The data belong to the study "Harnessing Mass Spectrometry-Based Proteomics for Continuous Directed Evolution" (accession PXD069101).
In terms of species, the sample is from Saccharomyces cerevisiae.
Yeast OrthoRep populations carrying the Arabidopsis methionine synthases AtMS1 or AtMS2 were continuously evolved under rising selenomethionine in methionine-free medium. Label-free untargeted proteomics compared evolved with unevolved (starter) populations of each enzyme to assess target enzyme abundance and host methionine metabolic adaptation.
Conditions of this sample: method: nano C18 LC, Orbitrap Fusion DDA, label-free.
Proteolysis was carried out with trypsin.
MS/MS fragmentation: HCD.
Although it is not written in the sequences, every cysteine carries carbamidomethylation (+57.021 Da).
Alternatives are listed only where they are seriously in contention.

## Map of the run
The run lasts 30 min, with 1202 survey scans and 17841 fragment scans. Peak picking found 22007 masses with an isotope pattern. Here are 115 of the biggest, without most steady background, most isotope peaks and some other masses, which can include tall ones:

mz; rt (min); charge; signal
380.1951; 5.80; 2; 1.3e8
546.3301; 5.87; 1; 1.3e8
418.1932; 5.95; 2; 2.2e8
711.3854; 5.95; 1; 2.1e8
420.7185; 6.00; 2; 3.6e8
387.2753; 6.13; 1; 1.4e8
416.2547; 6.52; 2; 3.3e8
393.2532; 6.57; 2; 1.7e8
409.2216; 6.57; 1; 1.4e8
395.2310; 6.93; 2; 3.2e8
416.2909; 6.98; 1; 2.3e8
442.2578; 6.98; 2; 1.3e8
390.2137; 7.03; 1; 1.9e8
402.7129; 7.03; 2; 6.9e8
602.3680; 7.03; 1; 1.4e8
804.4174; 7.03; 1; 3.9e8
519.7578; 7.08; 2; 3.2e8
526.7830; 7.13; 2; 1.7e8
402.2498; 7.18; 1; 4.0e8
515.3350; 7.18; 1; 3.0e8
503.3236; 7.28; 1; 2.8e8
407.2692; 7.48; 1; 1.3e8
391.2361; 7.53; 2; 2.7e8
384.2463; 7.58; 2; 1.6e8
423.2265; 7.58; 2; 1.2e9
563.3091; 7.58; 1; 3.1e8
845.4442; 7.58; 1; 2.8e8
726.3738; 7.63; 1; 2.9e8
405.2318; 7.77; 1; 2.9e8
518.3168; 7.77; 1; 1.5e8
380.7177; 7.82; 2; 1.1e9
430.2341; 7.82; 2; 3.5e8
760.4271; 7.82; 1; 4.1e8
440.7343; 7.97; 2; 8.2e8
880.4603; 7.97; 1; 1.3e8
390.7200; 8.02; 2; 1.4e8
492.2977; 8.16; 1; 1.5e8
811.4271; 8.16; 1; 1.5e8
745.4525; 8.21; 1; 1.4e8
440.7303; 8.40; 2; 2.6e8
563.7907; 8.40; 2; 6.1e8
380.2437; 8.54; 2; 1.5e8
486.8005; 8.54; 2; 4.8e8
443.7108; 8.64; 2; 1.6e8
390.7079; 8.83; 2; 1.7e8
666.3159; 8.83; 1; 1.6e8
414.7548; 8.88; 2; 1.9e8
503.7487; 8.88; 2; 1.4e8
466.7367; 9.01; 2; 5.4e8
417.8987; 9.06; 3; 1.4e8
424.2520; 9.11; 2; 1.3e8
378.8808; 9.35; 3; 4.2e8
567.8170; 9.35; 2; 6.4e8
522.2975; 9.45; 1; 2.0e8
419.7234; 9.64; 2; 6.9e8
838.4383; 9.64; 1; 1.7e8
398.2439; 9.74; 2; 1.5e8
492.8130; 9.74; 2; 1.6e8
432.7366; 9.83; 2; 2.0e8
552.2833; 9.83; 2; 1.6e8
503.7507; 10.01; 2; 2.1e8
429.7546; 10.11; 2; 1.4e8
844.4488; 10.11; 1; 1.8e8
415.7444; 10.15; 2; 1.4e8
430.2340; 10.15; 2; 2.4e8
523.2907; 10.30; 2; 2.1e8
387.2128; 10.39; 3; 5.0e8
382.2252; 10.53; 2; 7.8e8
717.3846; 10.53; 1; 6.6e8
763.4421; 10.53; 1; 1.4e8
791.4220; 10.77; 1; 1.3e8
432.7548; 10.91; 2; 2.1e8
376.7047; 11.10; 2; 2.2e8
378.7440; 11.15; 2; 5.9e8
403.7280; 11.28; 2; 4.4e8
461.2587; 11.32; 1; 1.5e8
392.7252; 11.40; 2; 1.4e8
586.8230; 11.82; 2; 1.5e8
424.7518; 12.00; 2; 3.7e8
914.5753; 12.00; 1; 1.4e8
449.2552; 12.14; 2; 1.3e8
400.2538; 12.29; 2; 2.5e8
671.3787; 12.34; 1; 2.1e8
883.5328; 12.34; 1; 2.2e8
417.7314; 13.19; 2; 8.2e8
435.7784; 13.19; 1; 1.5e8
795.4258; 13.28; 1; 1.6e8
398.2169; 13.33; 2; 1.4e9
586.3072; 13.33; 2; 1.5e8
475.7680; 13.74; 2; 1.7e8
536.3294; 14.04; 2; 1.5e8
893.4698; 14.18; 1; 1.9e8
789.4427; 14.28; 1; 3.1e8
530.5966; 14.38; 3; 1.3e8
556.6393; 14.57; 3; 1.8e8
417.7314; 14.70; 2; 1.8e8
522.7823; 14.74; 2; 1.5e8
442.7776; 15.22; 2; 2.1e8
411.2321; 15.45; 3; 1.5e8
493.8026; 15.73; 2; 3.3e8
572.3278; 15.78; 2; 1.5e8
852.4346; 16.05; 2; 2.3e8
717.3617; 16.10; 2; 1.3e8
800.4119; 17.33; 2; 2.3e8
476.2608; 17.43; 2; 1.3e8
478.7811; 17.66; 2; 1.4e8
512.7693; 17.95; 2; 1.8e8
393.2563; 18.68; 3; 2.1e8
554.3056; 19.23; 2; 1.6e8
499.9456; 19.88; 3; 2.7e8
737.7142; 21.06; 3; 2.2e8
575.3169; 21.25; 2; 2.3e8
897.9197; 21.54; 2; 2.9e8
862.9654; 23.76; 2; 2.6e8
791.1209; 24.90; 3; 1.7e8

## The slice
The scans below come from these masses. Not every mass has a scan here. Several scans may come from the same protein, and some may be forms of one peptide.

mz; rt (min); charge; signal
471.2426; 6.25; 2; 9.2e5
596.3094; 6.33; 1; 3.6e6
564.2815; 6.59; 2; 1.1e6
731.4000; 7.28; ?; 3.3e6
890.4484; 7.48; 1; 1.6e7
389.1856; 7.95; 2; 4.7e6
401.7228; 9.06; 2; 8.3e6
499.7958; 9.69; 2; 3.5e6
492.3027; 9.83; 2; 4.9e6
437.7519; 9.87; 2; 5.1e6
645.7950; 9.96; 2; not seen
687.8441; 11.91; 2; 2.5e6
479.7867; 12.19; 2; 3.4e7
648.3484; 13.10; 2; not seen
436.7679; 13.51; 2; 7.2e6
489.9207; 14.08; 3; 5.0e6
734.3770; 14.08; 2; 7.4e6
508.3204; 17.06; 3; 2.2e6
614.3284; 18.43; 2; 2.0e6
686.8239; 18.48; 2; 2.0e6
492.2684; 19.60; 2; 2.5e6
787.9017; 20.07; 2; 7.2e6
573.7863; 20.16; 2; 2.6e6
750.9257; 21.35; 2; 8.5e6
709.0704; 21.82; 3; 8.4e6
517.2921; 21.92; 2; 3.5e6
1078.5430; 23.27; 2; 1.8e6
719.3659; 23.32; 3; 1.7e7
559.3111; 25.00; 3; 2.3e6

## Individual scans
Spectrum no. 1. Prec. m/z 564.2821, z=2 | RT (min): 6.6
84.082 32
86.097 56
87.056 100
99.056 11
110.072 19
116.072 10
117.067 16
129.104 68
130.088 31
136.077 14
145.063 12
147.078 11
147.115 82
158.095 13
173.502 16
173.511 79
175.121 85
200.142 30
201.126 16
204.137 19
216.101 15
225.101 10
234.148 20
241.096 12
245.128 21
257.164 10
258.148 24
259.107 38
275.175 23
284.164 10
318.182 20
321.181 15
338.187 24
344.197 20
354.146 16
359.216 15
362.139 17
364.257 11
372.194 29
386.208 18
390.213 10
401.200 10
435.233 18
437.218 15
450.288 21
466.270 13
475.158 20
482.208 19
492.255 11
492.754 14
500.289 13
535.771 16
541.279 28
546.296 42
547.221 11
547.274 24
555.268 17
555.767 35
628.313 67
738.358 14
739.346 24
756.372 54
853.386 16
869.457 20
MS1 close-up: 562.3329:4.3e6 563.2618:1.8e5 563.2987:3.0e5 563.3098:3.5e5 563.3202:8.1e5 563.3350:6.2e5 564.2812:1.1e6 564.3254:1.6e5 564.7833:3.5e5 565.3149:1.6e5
Proposed sequence: GSNLQSHEQK
Confidence: 99%
Peak labels: 147.115: y1+, 275.175: y2+, 541.279: y4+, 628.313: y5+, 756.372: y6+, 869.457: y7+, 435.233: y7++, 492.255: y8++, 535.771: y9++, 145.063: b2+, 259.107: b3+, 372.194: b4+, 853.386: b8+, 129.104: y1-H2O+, 130.088: y1-NH3+, 257.164: y2-H2O+, 258.148: y2-NH3+, 386.208: y3-H2O+, 738.358: y6-H2O+, 739.346: y6-NH3+, 241.096: b3-H2O+, 117.067: a2+, 344.197: a4+, 555.767: precursor-NH3++, 216.101: int. QS, 225.101: int. SH, 354.146: int. SHE, 482.208: int. QSHE, 84.082: Imm-K-NH3, 86.097: Imm-L/I, 87.056: Imm-N, 110.072: Imm-H

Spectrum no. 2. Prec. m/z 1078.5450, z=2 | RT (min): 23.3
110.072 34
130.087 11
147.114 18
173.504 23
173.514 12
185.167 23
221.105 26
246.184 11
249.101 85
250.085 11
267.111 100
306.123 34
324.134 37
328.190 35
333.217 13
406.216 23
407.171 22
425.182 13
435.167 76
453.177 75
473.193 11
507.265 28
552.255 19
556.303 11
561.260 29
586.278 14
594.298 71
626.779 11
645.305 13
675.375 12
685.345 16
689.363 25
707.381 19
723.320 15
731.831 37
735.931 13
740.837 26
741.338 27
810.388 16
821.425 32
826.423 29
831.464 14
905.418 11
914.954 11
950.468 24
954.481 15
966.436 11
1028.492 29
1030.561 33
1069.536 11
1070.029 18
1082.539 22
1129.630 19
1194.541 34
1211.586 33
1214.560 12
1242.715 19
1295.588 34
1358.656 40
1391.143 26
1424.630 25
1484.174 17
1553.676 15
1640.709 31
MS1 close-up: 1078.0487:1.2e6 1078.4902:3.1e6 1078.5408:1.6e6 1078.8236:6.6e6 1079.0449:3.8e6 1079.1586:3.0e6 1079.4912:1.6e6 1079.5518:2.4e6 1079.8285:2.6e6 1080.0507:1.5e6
Proposed sequence: LVDLDELFEQQHNNQSVK
Confidence: 99%
Peak labels: 147.114: y1+, 246.184: y2+, 333.217: y3+, 689.363: y6+, 826.423: y7+, 954.481: y8+, 1082.539: y9+, 1211.586: y10+, 1358.656: y11+, 914.954: y15++, 328.190: b3+, 556.303: b5+, 685.345: b6+, 130.087: y1-NH3+, 185.167: a2+, 1069.536: precursor-H2O++, 1070.029: precursor-NH3++, 473.193: int. DLDE, 110.072: Imm-H

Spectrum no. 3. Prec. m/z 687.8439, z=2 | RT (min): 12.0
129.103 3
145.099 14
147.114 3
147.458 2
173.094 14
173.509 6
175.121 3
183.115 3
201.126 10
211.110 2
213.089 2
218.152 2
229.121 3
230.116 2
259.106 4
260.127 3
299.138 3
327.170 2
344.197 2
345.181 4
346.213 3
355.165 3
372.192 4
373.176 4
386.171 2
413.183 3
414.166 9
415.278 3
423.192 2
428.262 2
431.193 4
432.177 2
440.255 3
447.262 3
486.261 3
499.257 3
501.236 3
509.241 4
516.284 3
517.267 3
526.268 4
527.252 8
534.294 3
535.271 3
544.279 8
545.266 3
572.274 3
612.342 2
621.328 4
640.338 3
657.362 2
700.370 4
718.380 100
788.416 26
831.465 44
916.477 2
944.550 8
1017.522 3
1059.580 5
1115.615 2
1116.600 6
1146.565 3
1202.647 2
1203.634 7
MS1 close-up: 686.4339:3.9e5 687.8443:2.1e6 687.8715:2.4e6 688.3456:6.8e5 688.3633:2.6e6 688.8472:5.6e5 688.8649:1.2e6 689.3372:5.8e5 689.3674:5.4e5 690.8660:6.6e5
Proposed sequence: EVETQPGVLCSR
Confidence: 80%
Peak labels: 175.121: y1+, 535.271: y4+, 788.416: y7+, 916.477: y8+, 1017.522: y9+, 1146.565: y10+, 229.121: b2+, 211.110: b2-H2O+, 201.126: a2+

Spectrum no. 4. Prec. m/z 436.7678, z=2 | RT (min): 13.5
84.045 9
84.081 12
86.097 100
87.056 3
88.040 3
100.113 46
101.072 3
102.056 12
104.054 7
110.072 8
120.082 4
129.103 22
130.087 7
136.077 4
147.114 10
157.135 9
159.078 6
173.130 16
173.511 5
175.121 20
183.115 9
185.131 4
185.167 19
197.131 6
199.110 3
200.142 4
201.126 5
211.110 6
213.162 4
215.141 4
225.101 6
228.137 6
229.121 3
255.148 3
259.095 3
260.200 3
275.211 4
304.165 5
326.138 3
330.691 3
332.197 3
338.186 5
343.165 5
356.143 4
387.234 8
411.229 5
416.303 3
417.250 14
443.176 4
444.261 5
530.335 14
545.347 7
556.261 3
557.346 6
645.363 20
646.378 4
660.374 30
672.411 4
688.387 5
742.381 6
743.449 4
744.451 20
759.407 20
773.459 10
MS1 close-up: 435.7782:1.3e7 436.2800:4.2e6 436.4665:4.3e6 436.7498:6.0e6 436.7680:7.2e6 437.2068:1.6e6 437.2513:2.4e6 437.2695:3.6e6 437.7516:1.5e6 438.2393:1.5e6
Proposed sequence: SLNLINAK
Confidence: 85%
Peak labels: 147.114: y1+, 332.197: y3+, 672.411: y6+, 201.126: b2+, 129.103: y1-H2O+, 130.087: y1-NH3+, 183.115: b2-H2O+, 411.229: b4-NH3+, 173.130: a2+, 84.081: Imm-K-NH3, 86.097: Imm-L/I, 87.056: Imm-N

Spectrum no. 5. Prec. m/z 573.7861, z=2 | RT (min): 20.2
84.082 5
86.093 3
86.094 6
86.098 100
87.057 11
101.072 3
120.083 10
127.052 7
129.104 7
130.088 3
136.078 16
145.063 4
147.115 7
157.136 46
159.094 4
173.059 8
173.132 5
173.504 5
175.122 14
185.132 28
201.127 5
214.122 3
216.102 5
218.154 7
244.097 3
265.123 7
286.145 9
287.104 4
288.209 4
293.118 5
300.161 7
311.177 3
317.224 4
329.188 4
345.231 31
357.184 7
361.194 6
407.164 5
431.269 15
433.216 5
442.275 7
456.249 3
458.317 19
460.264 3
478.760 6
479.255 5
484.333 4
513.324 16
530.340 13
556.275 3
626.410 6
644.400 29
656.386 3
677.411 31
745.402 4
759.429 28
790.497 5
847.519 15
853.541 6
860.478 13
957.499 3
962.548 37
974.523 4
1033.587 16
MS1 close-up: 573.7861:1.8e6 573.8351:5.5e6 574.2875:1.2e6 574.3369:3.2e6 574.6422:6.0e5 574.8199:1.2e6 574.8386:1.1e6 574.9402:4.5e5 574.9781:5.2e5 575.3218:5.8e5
Proposed sequence: GDNTDWLGIR
Confidence: 99%
Peak labels: 175.122: y1+, 288.209: y2+, 345.231: y3+, 458.317: y4+, 644.400: y5+, 759.429: y6+, 860.478: y7+, 974.523: y8+, 173.059: b2+, 287.104: b3+, 957.499: y8-NH3+, 478.760: y8-H2O++, 479.255: y8-NH3++, 145.063: a2+, 86.098: Imm-L/I, 87.057: Imm-N, 159.094: Imm-W
Likely co-fragmented peptide: YENLLPQLR, charge 2, m/z 573.33; its peaks: 293.118: b2+, 407.164: b3+, 513.324: y4+, 626.410: y5+, 853.541: y7+

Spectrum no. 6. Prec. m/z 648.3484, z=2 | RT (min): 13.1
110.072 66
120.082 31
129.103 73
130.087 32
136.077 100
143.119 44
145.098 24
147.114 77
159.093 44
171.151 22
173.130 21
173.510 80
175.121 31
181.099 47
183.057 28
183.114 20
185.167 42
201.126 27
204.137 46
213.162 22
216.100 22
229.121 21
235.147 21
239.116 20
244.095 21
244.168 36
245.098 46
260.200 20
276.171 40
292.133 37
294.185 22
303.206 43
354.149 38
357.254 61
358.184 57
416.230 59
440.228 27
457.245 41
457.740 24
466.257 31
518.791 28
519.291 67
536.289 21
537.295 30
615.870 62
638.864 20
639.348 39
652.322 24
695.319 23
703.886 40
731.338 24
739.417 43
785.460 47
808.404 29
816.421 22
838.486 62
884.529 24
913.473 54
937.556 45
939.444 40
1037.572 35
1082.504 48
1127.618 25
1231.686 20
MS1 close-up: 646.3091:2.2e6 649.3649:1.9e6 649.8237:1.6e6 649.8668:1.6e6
Proposed sequence: HTQDNVIMPLK
Confidence: 99%
Peak labels: 147.114: y1+, 260.200: y2+, 357.254: y3+, 239.116: b2+, 695.319: b6+, 808.404: b7+, 939.444: b8+, 129.103: y1-H2O+, 130.087: y1-NH3+, 639.348: precursor-H2O++, 110.072: Imm-H

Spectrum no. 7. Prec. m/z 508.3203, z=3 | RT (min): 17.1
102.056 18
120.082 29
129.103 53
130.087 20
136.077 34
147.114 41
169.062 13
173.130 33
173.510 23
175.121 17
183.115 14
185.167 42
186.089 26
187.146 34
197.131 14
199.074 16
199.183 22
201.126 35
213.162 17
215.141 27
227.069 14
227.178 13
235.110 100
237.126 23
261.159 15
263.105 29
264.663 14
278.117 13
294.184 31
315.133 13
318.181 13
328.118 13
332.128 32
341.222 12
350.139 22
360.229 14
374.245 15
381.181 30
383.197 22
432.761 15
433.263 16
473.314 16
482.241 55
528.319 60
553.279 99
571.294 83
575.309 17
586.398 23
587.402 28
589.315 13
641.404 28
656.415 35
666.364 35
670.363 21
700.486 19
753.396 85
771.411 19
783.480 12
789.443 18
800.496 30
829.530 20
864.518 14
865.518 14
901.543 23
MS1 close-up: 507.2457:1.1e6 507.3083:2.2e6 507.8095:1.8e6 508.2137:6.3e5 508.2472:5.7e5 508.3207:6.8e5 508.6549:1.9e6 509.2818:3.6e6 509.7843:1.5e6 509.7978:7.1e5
Proposed sequence: KVIGAVNTVIPLGNK
Confidence: 90%
Peak labels: 147.114: y1+, 261.159: y2+, 318.181: y3+, 528.319: y5+, 264.663: y5++, 641.404: y6+, 783.480: b8+, 129.103: y1-H2O+, 130.087: y1-NH3+, 865.518: b9-NH3+, 433.263: b9-NH3++

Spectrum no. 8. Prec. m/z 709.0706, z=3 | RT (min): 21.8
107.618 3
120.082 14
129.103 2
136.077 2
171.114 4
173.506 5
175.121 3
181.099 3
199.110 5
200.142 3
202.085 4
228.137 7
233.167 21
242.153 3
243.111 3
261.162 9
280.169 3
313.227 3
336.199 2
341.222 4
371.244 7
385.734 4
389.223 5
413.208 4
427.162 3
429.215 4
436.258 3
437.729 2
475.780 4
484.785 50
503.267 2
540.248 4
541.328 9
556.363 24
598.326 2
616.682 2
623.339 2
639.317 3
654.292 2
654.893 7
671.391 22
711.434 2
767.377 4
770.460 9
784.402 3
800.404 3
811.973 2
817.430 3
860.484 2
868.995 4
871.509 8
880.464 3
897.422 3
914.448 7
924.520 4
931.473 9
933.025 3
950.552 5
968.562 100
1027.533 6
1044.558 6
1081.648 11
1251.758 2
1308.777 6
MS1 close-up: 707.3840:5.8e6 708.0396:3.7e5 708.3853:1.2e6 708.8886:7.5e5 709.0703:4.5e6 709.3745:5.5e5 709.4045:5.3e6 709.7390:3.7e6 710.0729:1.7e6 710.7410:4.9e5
Proposed sequence: not identified

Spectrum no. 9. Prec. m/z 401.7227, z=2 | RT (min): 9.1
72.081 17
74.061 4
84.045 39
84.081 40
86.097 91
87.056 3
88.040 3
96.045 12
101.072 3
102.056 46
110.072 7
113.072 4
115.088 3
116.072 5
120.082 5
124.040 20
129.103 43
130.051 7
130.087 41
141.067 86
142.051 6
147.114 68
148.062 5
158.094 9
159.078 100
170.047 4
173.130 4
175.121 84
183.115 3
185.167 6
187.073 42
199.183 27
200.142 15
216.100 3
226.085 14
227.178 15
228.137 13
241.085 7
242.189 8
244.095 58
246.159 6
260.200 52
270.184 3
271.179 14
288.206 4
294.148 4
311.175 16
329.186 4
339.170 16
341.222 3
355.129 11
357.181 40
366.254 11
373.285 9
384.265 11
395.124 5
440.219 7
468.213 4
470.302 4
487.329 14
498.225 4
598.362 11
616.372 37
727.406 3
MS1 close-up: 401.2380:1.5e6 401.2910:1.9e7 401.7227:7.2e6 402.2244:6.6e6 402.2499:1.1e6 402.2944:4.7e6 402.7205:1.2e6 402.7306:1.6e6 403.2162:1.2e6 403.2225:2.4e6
Proposed sequence: GEENIIK
Confidence: 70%
Other candidates: GEENLIK (prob. 30%)
The I/L forms fit the peaks equally well.
Peak labels under the best match: 147.114: y1+, 260.200: y2+, 373.285: y3+, 487.329: y4+, 616.372: y5+, 187.073: b2+, 129.103: y1-H2O+, 130.087: y1-NH3+, 242.189: y2-H2O+, 470.302: y4-NH3+, 598.362: y5-H2O+, 727.406: y6-H2O+, 159.078: a2+, 339.170: int. ENI-H2O, 341.222: int. NII, 357.181: int. ENI, 84.045: Imm-E-H2O, 84.081: Imm-K-NH3, 86.097: Imm-L/I, 87.056: Imm-N, 102.056: Imm-E

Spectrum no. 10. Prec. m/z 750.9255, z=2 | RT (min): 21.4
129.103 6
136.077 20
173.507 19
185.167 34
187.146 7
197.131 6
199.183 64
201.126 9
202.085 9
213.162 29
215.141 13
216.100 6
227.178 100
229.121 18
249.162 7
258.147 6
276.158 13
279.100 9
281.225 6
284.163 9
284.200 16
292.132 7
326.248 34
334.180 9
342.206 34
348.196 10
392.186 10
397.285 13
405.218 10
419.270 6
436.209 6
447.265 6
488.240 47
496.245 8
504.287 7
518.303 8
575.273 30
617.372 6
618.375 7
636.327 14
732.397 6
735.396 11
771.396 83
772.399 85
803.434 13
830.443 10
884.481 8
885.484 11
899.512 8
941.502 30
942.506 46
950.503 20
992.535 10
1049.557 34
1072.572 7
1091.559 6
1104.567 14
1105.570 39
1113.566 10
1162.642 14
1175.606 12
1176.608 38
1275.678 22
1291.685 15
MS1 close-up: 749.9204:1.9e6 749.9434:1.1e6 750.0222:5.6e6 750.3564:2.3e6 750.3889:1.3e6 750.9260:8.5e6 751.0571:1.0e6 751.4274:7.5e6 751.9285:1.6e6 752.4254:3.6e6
Proposed sequence: ILVAYGLPVSPDEK
Confidence: 99%
Peak labels: 276.158: y2+, 488.240: y4+, 575.273: y5+, 771.396: y7+, 884.481: y8+, 941.502: y9+, 1104.567: y10+, 1175.606: y11+, 227.178: b2+, 326.248: b3+, 397.285: b4+, 617.372: b6+, 129.103: y1-H2O+, 258.147: y2-H2O+, 199.183: a2+, 284.163: int. PVS, 284.200: int. LVA, 292.132: int. AYG, 334.180: int. VAY, 405.218: int. AYGL, 447.265: int. LVAY, 496.245: int. PVSPD, 136.077: Imm-Y

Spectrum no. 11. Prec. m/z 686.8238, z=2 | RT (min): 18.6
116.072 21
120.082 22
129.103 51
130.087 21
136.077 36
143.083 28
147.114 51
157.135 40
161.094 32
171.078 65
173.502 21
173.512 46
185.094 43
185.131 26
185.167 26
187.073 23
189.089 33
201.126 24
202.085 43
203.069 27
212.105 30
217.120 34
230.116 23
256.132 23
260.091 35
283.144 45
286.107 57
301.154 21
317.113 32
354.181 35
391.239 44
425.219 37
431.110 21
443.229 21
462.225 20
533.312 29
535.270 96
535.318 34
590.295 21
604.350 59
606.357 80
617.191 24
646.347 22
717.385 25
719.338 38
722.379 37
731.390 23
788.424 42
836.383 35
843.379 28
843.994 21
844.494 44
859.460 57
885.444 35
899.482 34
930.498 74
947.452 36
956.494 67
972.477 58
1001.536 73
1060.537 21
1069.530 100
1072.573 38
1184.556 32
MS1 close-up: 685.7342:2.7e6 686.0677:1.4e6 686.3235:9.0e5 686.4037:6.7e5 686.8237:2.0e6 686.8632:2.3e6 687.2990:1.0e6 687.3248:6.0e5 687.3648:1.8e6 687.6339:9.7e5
Proposed sequence: STDPSYDAFLEK
Confidence: 99%
Peak labels: 147.114: y1+, 722.379: y6+, 885.444: y7+, 443.229: y7++, 972.477: y8+, 1069.530: y9+, 535.270: y9++, 1184.556: y10+, 189.089: b2+, 129.103: y1-H2O+, 130.087: y1-NH3+, 171.078: b2-H2O+, 286.107: b3-H2O+, 161.094: a2+, 120.082: Imm-F, 136.077: Imm-Y

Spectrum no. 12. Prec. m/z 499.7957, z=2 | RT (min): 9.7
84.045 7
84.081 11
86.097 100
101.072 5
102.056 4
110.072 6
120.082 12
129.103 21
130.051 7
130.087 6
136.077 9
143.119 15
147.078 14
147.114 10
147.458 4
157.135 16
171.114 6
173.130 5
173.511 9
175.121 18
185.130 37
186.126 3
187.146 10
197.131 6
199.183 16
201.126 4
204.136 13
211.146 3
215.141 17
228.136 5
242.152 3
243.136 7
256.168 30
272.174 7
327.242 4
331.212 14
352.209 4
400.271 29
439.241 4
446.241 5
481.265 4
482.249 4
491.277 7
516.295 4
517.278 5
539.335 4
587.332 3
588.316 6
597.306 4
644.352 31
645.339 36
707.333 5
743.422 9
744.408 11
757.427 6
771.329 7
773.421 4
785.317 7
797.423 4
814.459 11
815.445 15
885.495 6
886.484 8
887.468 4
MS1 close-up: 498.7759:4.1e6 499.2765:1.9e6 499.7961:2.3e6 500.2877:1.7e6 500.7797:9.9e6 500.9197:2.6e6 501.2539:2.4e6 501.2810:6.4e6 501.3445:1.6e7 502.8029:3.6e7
Proposed sequence: IAAVGAANGVR
Confidence: 99%
Peak labels: 175.121: y1+, 331.212: y3+, 516.295: y5+, 587.332: y6+, 644.352: y7+, 743.422: y8+, 814.459: y9+, 885.495: y10+, 185.130: b2+, 256.168: b3+, 157.135: a2+, 143.119: int. AV-CO, 171.114: int. AV, 228.136: int. AVG, 242.152: int. AAV, 86.097: Imm-L/I

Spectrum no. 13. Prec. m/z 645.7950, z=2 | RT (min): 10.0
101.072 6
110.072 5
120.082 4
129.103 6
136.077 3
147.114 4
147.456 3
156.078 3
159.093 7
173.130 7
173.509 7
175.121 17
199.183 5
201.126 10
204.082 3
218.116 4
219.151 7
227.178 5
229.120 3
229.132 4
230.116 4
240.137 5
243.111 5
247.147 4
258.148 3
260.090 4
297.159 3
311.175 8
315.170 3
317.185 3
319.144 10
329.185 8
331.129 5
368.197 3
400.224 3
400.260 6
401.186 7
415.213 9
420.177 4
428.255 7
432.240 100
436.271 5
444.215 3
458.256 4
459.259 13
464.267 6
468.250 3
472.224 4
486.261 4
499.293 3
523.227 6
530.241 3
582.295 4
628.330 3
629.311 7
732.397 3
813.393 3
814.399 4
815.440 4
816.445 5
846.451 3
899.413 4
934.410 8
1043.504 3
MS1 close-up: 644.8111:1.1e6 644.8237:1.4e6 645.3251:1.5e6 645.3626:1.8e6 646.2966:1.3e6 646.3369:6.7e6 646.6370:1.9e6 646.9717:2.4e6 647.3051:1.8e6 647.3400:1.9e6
Proposed sequence: unknown

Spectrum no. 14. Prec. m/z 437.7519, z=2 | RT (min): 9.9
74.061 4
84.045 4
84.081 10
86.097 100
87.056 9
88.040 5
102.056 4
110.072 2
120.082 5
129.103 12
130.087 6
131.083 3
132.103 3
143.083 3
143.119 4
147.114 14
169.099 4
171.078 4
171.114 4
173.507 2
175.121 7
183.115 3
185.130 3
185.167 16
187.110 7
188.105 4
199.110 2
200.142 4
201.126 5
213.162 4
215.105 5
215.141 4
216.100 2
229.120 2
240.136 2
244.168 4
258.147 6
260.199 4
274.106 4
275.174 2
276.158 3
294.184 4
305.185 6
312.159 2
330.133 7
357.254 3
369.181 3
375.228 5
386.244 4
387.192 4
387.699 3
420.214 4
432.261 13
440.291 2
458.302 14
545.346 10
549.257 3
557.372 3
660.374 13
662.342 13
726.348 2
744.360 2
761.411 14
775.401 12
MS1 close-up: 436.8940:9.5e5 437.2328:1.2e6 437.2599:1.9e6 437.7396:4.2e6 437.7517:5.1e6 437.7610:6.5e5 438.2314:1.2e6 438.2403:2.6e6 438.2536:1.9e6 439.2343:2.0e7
Proposed sequence: IGDTIVEK
Confidence: 95%
Peak labels: 147.114: y1+, 276.158: y2+, 375.228: y3+, 761.411: y7+, 171.114: b2+, 387.192: b4+, 129.103: y1-H2O+, 130.087: y1-NH3+, 369.181: b4-H2O+, 143.119: a2+, 258.147: a3+, 274.106: int. GDT, 74.061: Imm-T, 84.045: Imm-E-H2O, 84.081: Imm-K-NH3, 86.097: Imm-L/I, 88.040: Imm-D, 102.056: Imm-E
Likely co-fragmented peptide: VDDISVAR, charge 2, m/z 437.74; its peaks: 175.121: y1+, 215.105: b2+, 330.133: b3+, 432.261: y4+, 545.346: y5+, 660.374: y6+, 775.401: y7+

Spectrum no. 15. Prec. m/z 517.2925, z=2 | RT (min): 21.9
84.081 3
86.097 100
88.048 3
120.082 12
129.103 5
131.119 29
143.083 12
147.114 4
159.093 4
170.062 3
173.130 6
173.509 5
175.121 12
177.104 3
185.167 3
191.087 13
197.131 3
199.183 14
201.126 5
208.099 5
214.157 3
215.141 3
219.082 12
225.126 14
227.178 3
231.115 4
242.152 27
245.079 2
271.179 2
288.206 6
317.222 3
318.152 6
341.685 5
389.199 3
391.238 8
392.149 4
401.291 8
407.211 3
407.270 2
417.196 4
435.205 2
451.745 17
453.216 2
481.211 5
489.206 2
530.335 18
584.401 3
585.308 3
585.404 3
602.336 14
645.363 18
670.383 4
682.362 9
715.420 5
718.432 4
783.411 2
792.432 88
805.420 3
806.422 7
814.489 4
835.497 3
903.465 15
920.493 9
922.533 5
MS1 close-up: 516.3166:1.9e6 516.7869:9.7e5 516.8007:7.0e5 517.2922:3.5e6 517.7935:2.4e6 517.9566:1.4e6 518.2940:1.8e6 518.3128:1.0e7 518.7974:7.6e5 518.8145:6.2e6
Proposed sequence: LQFDEILR
Confidence: 99%
Peak labels: 175.121: y1+, 288.206: y2+, 401.291: y3+, 530.335: y4+, 645.363: y5+, 792.432: y6+, 920.493: y7+, 242.152: b2+, 271.179: y2-NH3+, 903.465: y7-NH3+, 451.745: y7-H2O++, 225.126: b2-NH3+, 214.157: a2+, 199.183: int. IL-CO, 227.178: int. IL, 245.079: int. DE, 392.149: int. FDE, 86.097: Imm-L/I, 120.082: Imm-F

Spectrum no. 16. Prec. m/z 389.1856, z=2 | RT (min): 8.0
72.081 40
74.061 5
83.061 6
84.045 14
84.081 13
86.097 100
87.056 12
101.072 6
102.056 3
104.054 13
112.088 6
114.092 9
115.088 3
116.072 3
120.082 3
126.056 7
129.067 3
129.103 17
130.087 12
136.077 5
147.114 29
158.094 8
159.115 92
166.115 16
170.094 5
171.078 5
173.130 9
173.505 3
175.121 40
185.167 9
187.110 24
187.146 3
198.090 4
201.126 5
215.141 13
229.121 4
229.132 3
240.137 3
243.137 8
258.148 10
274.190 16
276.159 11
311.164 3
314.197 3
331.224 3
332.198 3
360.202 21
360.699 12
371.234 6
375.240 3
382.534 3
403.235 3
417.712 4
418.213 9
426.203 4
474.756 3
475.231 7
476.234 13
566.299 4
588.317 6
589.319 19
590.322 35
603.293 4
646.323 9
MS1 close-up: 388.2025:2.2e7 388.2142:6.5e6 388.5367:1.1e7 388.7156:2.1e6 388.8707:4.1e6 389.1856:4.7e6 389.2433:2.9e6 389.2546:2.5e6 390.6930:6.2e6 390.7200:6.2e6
Proposed sequence: (ac)-M(ox)QGQAGK
Confidence: 30%
Peak labels: 147.114: y1+, 403.235: y4+, 588.317: y6+, 129.103: y1-H2O+, 130.087: y1-NH3+, 187.110: y2-NH3+, 258.148: y3-NH3+, 84.045: Imm-Q-NH3, 84.081: Imm-K-NH3, 101.072: Imm-Q, 104.054: Imm-M

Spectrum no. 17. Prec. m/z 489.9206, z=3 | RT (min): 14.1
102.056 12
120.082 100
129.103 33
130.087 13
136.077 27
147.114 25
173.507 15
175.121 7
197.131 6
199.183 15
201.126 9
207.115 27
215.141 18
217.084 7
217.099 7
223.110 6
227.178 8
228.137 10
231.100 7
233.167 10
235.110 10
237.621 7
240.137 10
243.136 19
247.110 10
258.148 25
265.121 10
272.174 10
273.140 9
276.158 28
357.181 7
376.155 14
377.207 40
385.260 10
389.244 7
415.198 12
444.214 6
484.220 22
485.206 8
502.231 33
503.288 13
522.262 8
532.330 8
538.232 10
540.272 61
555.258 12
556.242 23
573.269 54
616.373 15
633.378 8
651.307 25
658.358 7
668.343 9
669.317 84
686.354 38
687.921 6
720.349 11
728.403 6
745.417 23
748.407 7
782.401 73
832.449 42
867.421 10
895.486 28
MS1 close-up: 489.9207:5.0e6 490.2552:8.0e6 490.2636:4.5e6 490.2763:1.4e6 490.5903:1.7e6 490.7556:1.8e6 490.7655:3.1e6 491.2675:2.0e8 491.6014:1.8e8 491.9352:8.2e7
Proposed sequence: DKGNSALLEYTEK
Confidence: 99%
Peak labels: 147.114: y1+, 276.158: y2+, 377.207: y3+, 540.272: y4+, 669.317: y5+, 782.401: y6+, 895.486: y7+, 415.198: b4+, 502.231: b5+, 573.269: b6+, 686.354: b7+, 129.103: y1-H2O+, 130.087: y1-NH3+, 258.148: y2-H2O+, 522.262: y4-H2O+, 651.307: y5-H2O+, 484.220: b5-H2O+, 485.206: b5-NH3+, 555.258: b6-H2O+, 556.242: b6-NH3+, 668.343: b7-H2O+, 658.358: a7+, 199.183: int. LL-CO, 215.141: int. LE-CO, 227.178: int. LL, 231.100: int. TE, 243.136: int. LE, 247.110: int. YT-H2O, 265.121: int. YT, 102.056: Imm-E, 136.077: Imm-Y

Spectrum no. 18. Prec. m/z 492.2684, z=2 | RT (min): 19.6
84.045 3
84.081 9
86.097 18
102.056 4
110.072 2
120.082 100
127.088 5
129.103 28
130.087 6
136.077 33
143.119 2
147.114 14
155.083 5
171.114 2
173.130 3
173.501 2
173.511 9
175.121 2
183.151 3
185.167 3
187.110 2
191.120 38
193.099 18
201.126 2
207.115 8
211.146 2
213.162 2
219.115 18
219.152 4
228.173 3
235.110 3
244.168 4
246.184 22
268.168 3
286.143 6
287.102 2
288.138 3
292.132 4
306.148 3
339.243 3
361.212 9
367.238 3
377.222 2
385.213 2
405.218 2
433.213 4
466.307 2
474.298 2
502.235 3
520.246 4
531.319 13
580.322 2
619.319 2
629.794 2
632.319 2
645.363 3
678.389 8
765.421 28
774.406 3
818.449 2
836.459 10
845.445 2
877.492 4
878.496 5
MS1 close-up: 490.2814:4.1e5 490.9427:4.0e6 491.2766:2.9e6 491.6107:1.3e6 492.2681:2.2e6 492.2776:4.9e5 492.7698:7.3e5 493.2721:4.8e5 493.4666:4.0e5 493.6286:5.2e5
Proposed sequence: FASFGIDVK
Confidence: 99%
Peak labels: 147.114: y1+, 246.184: y2+, 361.212: y3+, 474.298: y4+, 531.319: y5+, 678.389: y6+, 765.421: y7+, 836.459: y8+, 219.115: b2+, 306.148: b3+, 129.103: y1-H2O+, 130.087: y1-NH3+, 228.173: y2-H2O+, 818.449: y8-H2O+, 288.138: b3-H2O+, 191.120: a2+, 143.119: int. GI-CO, 171.114: int. GI, 207.115: int. SF-CO, 235.110: int. SF, 286.143: int. GID, 292.132: int. SFG, 385.213: int. GIDV, 405.218: int. SFGI, 433.213: int. FGID, 84.081: Imm-K-NH3, 86.097: Imm-L/I, 120.082: Imm-F

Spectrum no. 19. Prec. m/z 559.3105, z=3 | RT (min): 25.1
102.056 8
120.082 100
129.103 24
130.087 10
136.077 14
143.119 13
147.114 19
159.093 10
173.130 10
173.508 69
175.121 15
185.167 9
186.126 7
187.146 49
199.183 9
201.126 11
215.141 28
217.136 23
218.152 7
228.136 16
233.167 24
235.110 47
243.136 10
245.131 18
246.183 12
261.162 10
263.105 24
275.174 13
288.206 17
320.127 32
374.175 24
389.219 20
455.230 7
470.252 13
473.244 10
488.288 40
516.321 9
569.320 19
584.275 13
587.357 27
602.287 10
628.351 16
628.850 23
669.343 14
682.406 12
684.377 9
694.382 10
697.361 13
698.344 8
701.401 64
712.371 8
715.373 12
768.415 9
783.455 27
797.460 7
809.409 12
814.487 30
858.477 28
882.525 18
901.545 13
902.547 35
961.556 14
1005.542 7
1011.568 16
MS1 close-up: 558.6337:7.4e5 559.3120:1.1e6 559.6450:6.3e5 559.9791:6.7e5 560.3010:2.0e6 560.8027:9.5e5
Proposed sequence: LESNASLFLNVVNGAK
Confidence: 99%
Peak labels: 147.114: y1+, 218.152: y2+, 275.174: y3+, 389.219: y4+, 488.288: y5+, 587.357: y6+, 701.401: y7+, 814.487: y8+, 961.556: y9+, 243.136: b2+, 602.287: b6+, 715.373: b7+, 129.103: y1-H2O+, 130.087: y1-NH3+, 201.126: y2-NH3+, 684.377: y7-NH3+, 797.460: y8-NH3+, 584.275: b6-H2O+, 697.361: b7-H2O+, 698.344: b7-NH3+, 215.141: a2+, 102.056: Imm-E, 120.082: Imm-F

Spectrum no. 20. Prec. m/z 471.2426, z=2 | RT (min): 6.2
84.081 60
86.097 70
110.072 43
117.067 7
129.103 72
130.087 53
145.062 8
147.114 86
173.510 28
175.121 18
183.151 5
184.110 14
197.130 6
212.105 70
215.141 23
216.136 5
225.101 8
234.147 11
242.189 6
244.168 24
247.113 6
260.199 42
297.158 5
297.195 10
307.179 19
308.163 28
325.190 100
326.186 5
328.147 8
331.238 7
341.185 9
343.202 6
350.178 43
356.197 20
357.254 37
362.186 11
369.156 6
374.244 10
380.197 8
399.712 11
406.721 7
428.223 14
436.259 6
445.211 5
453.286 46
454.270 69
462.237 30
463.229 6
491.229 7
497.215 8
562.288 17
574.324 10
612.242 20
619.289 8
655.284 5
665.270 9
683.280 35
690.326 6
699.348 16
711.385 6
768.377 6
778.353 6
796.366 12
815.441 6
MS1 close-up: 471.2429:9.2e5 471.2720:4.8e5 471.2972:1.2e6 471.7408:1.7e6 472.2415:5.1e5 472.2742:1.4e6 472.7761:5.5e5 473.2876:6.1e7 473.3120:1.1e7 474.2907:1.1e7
Proposed sequence: ELHEQASK
Confidence: 99%
Peak labels: 147.114: y1+, 234.147: y2+, 562.288: y5+, 699.348: y6+, 350.178: y6++, 406.721: y7++, 380.197: b3+, 129.103: y1-H2O+, 130.087: y1-NH3+, 216.136: y2-H2O+, 362.186: b3-H2O+, 491.229: b4-H2O+, 619.289: b5-H2O+, 690.326: b6-H2O+, 215.141: a2+, 462.237: precursor-H2O++, 84.081: Imm-K-NH3, 86.097: Imm-L/I, 110.072: Imm-H

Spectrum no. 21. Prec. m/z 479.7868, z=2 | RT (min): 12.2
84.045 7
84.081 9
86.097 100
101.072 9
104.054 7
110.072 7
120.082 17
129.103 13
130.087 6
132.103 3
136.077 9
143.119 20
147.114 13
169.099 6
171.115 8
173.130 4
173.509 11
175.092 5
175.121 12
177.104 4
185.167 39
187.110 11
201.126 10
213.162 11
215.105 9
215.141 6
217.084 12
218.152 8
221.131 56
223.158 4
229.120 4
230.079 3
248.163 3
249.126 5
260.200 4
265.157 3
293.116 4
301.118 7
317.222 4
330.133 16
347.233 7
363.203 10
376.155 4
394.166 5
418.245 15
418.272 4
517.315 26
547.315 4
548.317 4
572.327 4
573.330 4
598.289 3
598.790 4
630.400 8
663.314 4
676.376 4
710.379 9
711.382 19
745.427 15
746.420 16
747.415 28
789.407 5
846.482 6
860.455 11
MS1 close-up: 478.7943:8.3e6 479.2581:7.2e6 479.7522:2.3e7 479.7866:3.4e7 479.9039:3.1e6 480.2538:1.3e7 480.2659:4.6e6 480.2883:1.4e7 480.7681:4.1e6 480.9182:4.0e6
Proposed sequence: LVANDVSLK
Confidence: 95%
Peak labels: 147.114: y1+, 260.200: y2+, 347.233: y3+, 213.162: b2+, 129.103: y1-H2O+, 130.087: y1-NH3+, 215.141: y4-NH3++, 185.167: a2+, 84.081: Imm-K-NH3, 86.097: Imm-L/I

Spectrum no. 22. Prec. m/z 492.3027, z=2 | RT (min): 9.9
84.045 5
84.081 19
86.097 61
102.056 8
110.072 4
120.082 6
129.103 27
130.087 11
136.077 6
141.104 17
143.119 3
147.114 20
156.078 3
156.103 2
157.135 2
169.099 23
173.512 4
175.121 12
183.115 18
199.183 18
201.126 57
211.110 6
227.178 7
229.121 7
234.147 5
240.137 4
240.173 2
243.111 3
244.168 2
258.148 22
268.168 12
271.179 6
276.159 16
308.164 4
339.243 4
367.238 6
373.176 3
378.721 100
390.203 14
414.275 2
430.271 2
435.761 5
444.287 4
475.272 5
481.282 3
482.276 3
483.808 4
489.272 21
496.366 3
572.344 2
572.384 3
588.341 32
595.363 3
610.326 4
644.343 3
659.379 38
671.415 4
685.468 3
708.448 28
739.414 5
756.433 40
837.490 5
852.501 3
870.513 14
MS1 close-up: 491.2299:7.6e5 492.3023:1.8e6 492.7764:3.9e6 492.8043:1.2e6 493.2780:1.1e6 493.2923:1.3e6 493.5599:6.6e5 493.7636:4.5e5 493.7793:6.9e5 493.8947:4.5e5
Proposed sequence: ILLRPDEK
Confidence: 99%
Peak labels: 147.114: y1+, 276.159: y2+, 644.343: y5+, 870.513: y7+, 435.761: y7++, 227.178: b2+, 496.366: b4+, 708.448: b6+, 837.490: b7+, 129.103: y1-H2O+, 130.087: y1-NH3+, 258.148: y2-H2O+, 373.176: y3-H2O+, 739.414: y6-H2O+, 852.501: y7-H2O+, 240.173: b4-NH3++, 199.183: a2+, 482.276: int. LRPD, 84.045: Imm-E-H2O, 84.081: Imm-K-NH3, 86.097: Imm-L/I, 102.056: Imm-E
Likely co-fragmented peptide: EVPAVVNEK, charge 2, m/z 492.78; its peaks: 229.121: b2+, 390.203: y3+, 489.272: y4+, 588.341: y5+, 659.379: y6+, 756.433: y7+

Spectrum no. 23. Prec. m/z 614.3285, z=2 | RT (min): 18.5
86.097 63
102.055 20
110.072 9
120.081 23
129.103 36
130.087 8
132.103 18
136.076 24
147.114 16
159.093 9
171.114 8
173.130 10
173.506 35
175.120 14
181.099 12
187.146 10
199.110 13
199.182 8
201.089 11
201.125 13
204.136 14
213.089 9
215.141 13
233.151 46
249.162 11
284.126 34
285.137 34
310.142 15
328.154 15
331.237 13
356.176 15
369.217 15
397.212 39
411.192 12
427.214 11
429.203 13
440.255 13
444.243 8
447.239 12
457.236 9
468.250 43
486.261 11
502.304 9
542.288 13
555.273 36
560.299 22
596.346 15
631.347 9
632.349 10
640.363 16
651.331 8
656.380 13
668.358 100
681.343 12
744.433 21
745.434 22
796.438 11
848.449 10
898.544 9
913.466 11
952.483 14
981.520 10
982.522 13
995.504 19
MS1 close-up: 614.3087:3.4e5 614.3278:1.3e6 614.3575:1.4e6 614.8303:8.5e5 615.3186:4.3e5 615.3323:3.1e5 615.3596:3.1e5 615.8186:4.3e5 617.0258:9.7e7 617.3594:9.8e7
Proposed sequence: FHAAQLPTETL
Confidence: 99%
Peak labels: 132.103: y1+, 233.151: y2+, 560.299: y5+, 285.137: b2+, 356.176: b3+, 427.214: b4+, 555.273: b5+, 668.358: b6+, 995.504: b9+, 215.141: y2-H2O+, 542.288: y5-H2O+, 651.331: b6-NH3+, 848.449: b8-H2O+, 640.363: a6+, 310.142: int. PTE-H2O, 328.154: int. PTE, 429.203: int. PTET, 440.255: int. QLPT, 86.097: Imm-L/I, 102.055: Imm-E, 110.072: Imm-H, 120.081: Imm-F

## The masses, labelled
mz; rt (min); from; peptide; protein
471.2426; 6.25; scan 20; ELHEQASK; VPS21
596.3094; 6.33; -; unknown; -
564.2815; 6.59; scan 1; GSNLQSHEQK; STF2
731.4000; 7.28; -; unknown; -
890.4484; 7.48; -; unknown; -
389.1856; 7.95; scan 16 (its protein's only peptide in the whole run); (ac)-M(ox)QGQAGK (only a guess); YJR128W, if the peptide is right (rests on one peptide)
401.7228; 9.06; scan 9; GEENIIK (I or L uncertain); ARO3 (or a close relative)
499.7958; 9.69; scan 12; IAAVGAANGVR; PGM1
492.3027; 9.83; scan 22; ILLRPDEK; PFK2
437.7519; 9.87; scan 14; IGDTIVEK; SPT5
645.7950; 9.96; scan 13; unknown; -
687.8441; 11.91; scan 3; EVETQPGVLCSR (uncertain); HIS4, if the peptide is right
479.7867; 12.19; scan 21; LVANDVSLK; HIS4
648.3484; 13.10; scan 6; HTQDNVIMPLK; RIB5
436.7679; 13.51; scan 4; SLNLINAK; RPN3
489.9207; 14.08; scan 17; DKGNSALLEYTEK; HIS4
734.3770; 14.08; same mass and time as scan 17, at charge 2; DKGNSALLEYTEK; HIS4
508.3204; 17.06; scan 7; KVIGAVNTVIPLGNK; ARO1
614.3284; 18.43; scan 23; FHAAQLPTETL; HIS4
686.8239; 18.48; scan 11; STDPSYDAFLEK; COF1
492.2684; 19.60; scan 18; FASFGIDVK; PHO13
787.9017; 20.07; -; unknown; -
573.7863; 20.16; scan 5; GDNTDWLGIR; ARO1
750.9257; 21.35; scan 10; ILVAYGLPVSPDEK; ARO1
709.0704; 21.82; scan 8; unknown; -
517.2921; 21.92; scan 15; LQFDEILR; BIO2
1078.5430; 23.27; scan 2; LVDLDELFEQQHNNQSVK; ARO1
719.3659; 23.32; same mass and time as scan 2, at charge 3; LVDLDELFEQQHNNQSVK; ARO1
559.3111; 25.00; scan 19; LESNASLFLNVVNGAK; ARO1

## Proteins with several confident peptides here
- Scans 2, 5, 7, 10 and 19: 5 peptides of Pentafunctional AROM polypeptide (ARO1, P08566). These scans cover residues 205-220, 327-340, 916-933, 1385-1399 and 1403-1412 of its 1588 residues.
- Scans 17, 21 and 23: 3 peptides of Histidine biosynthesis trifunctional protein (HIS4, P00815). These scans cover residues 310-318, 397-409 and 450-460 of its 799 residues. Scan 3 may belong here too.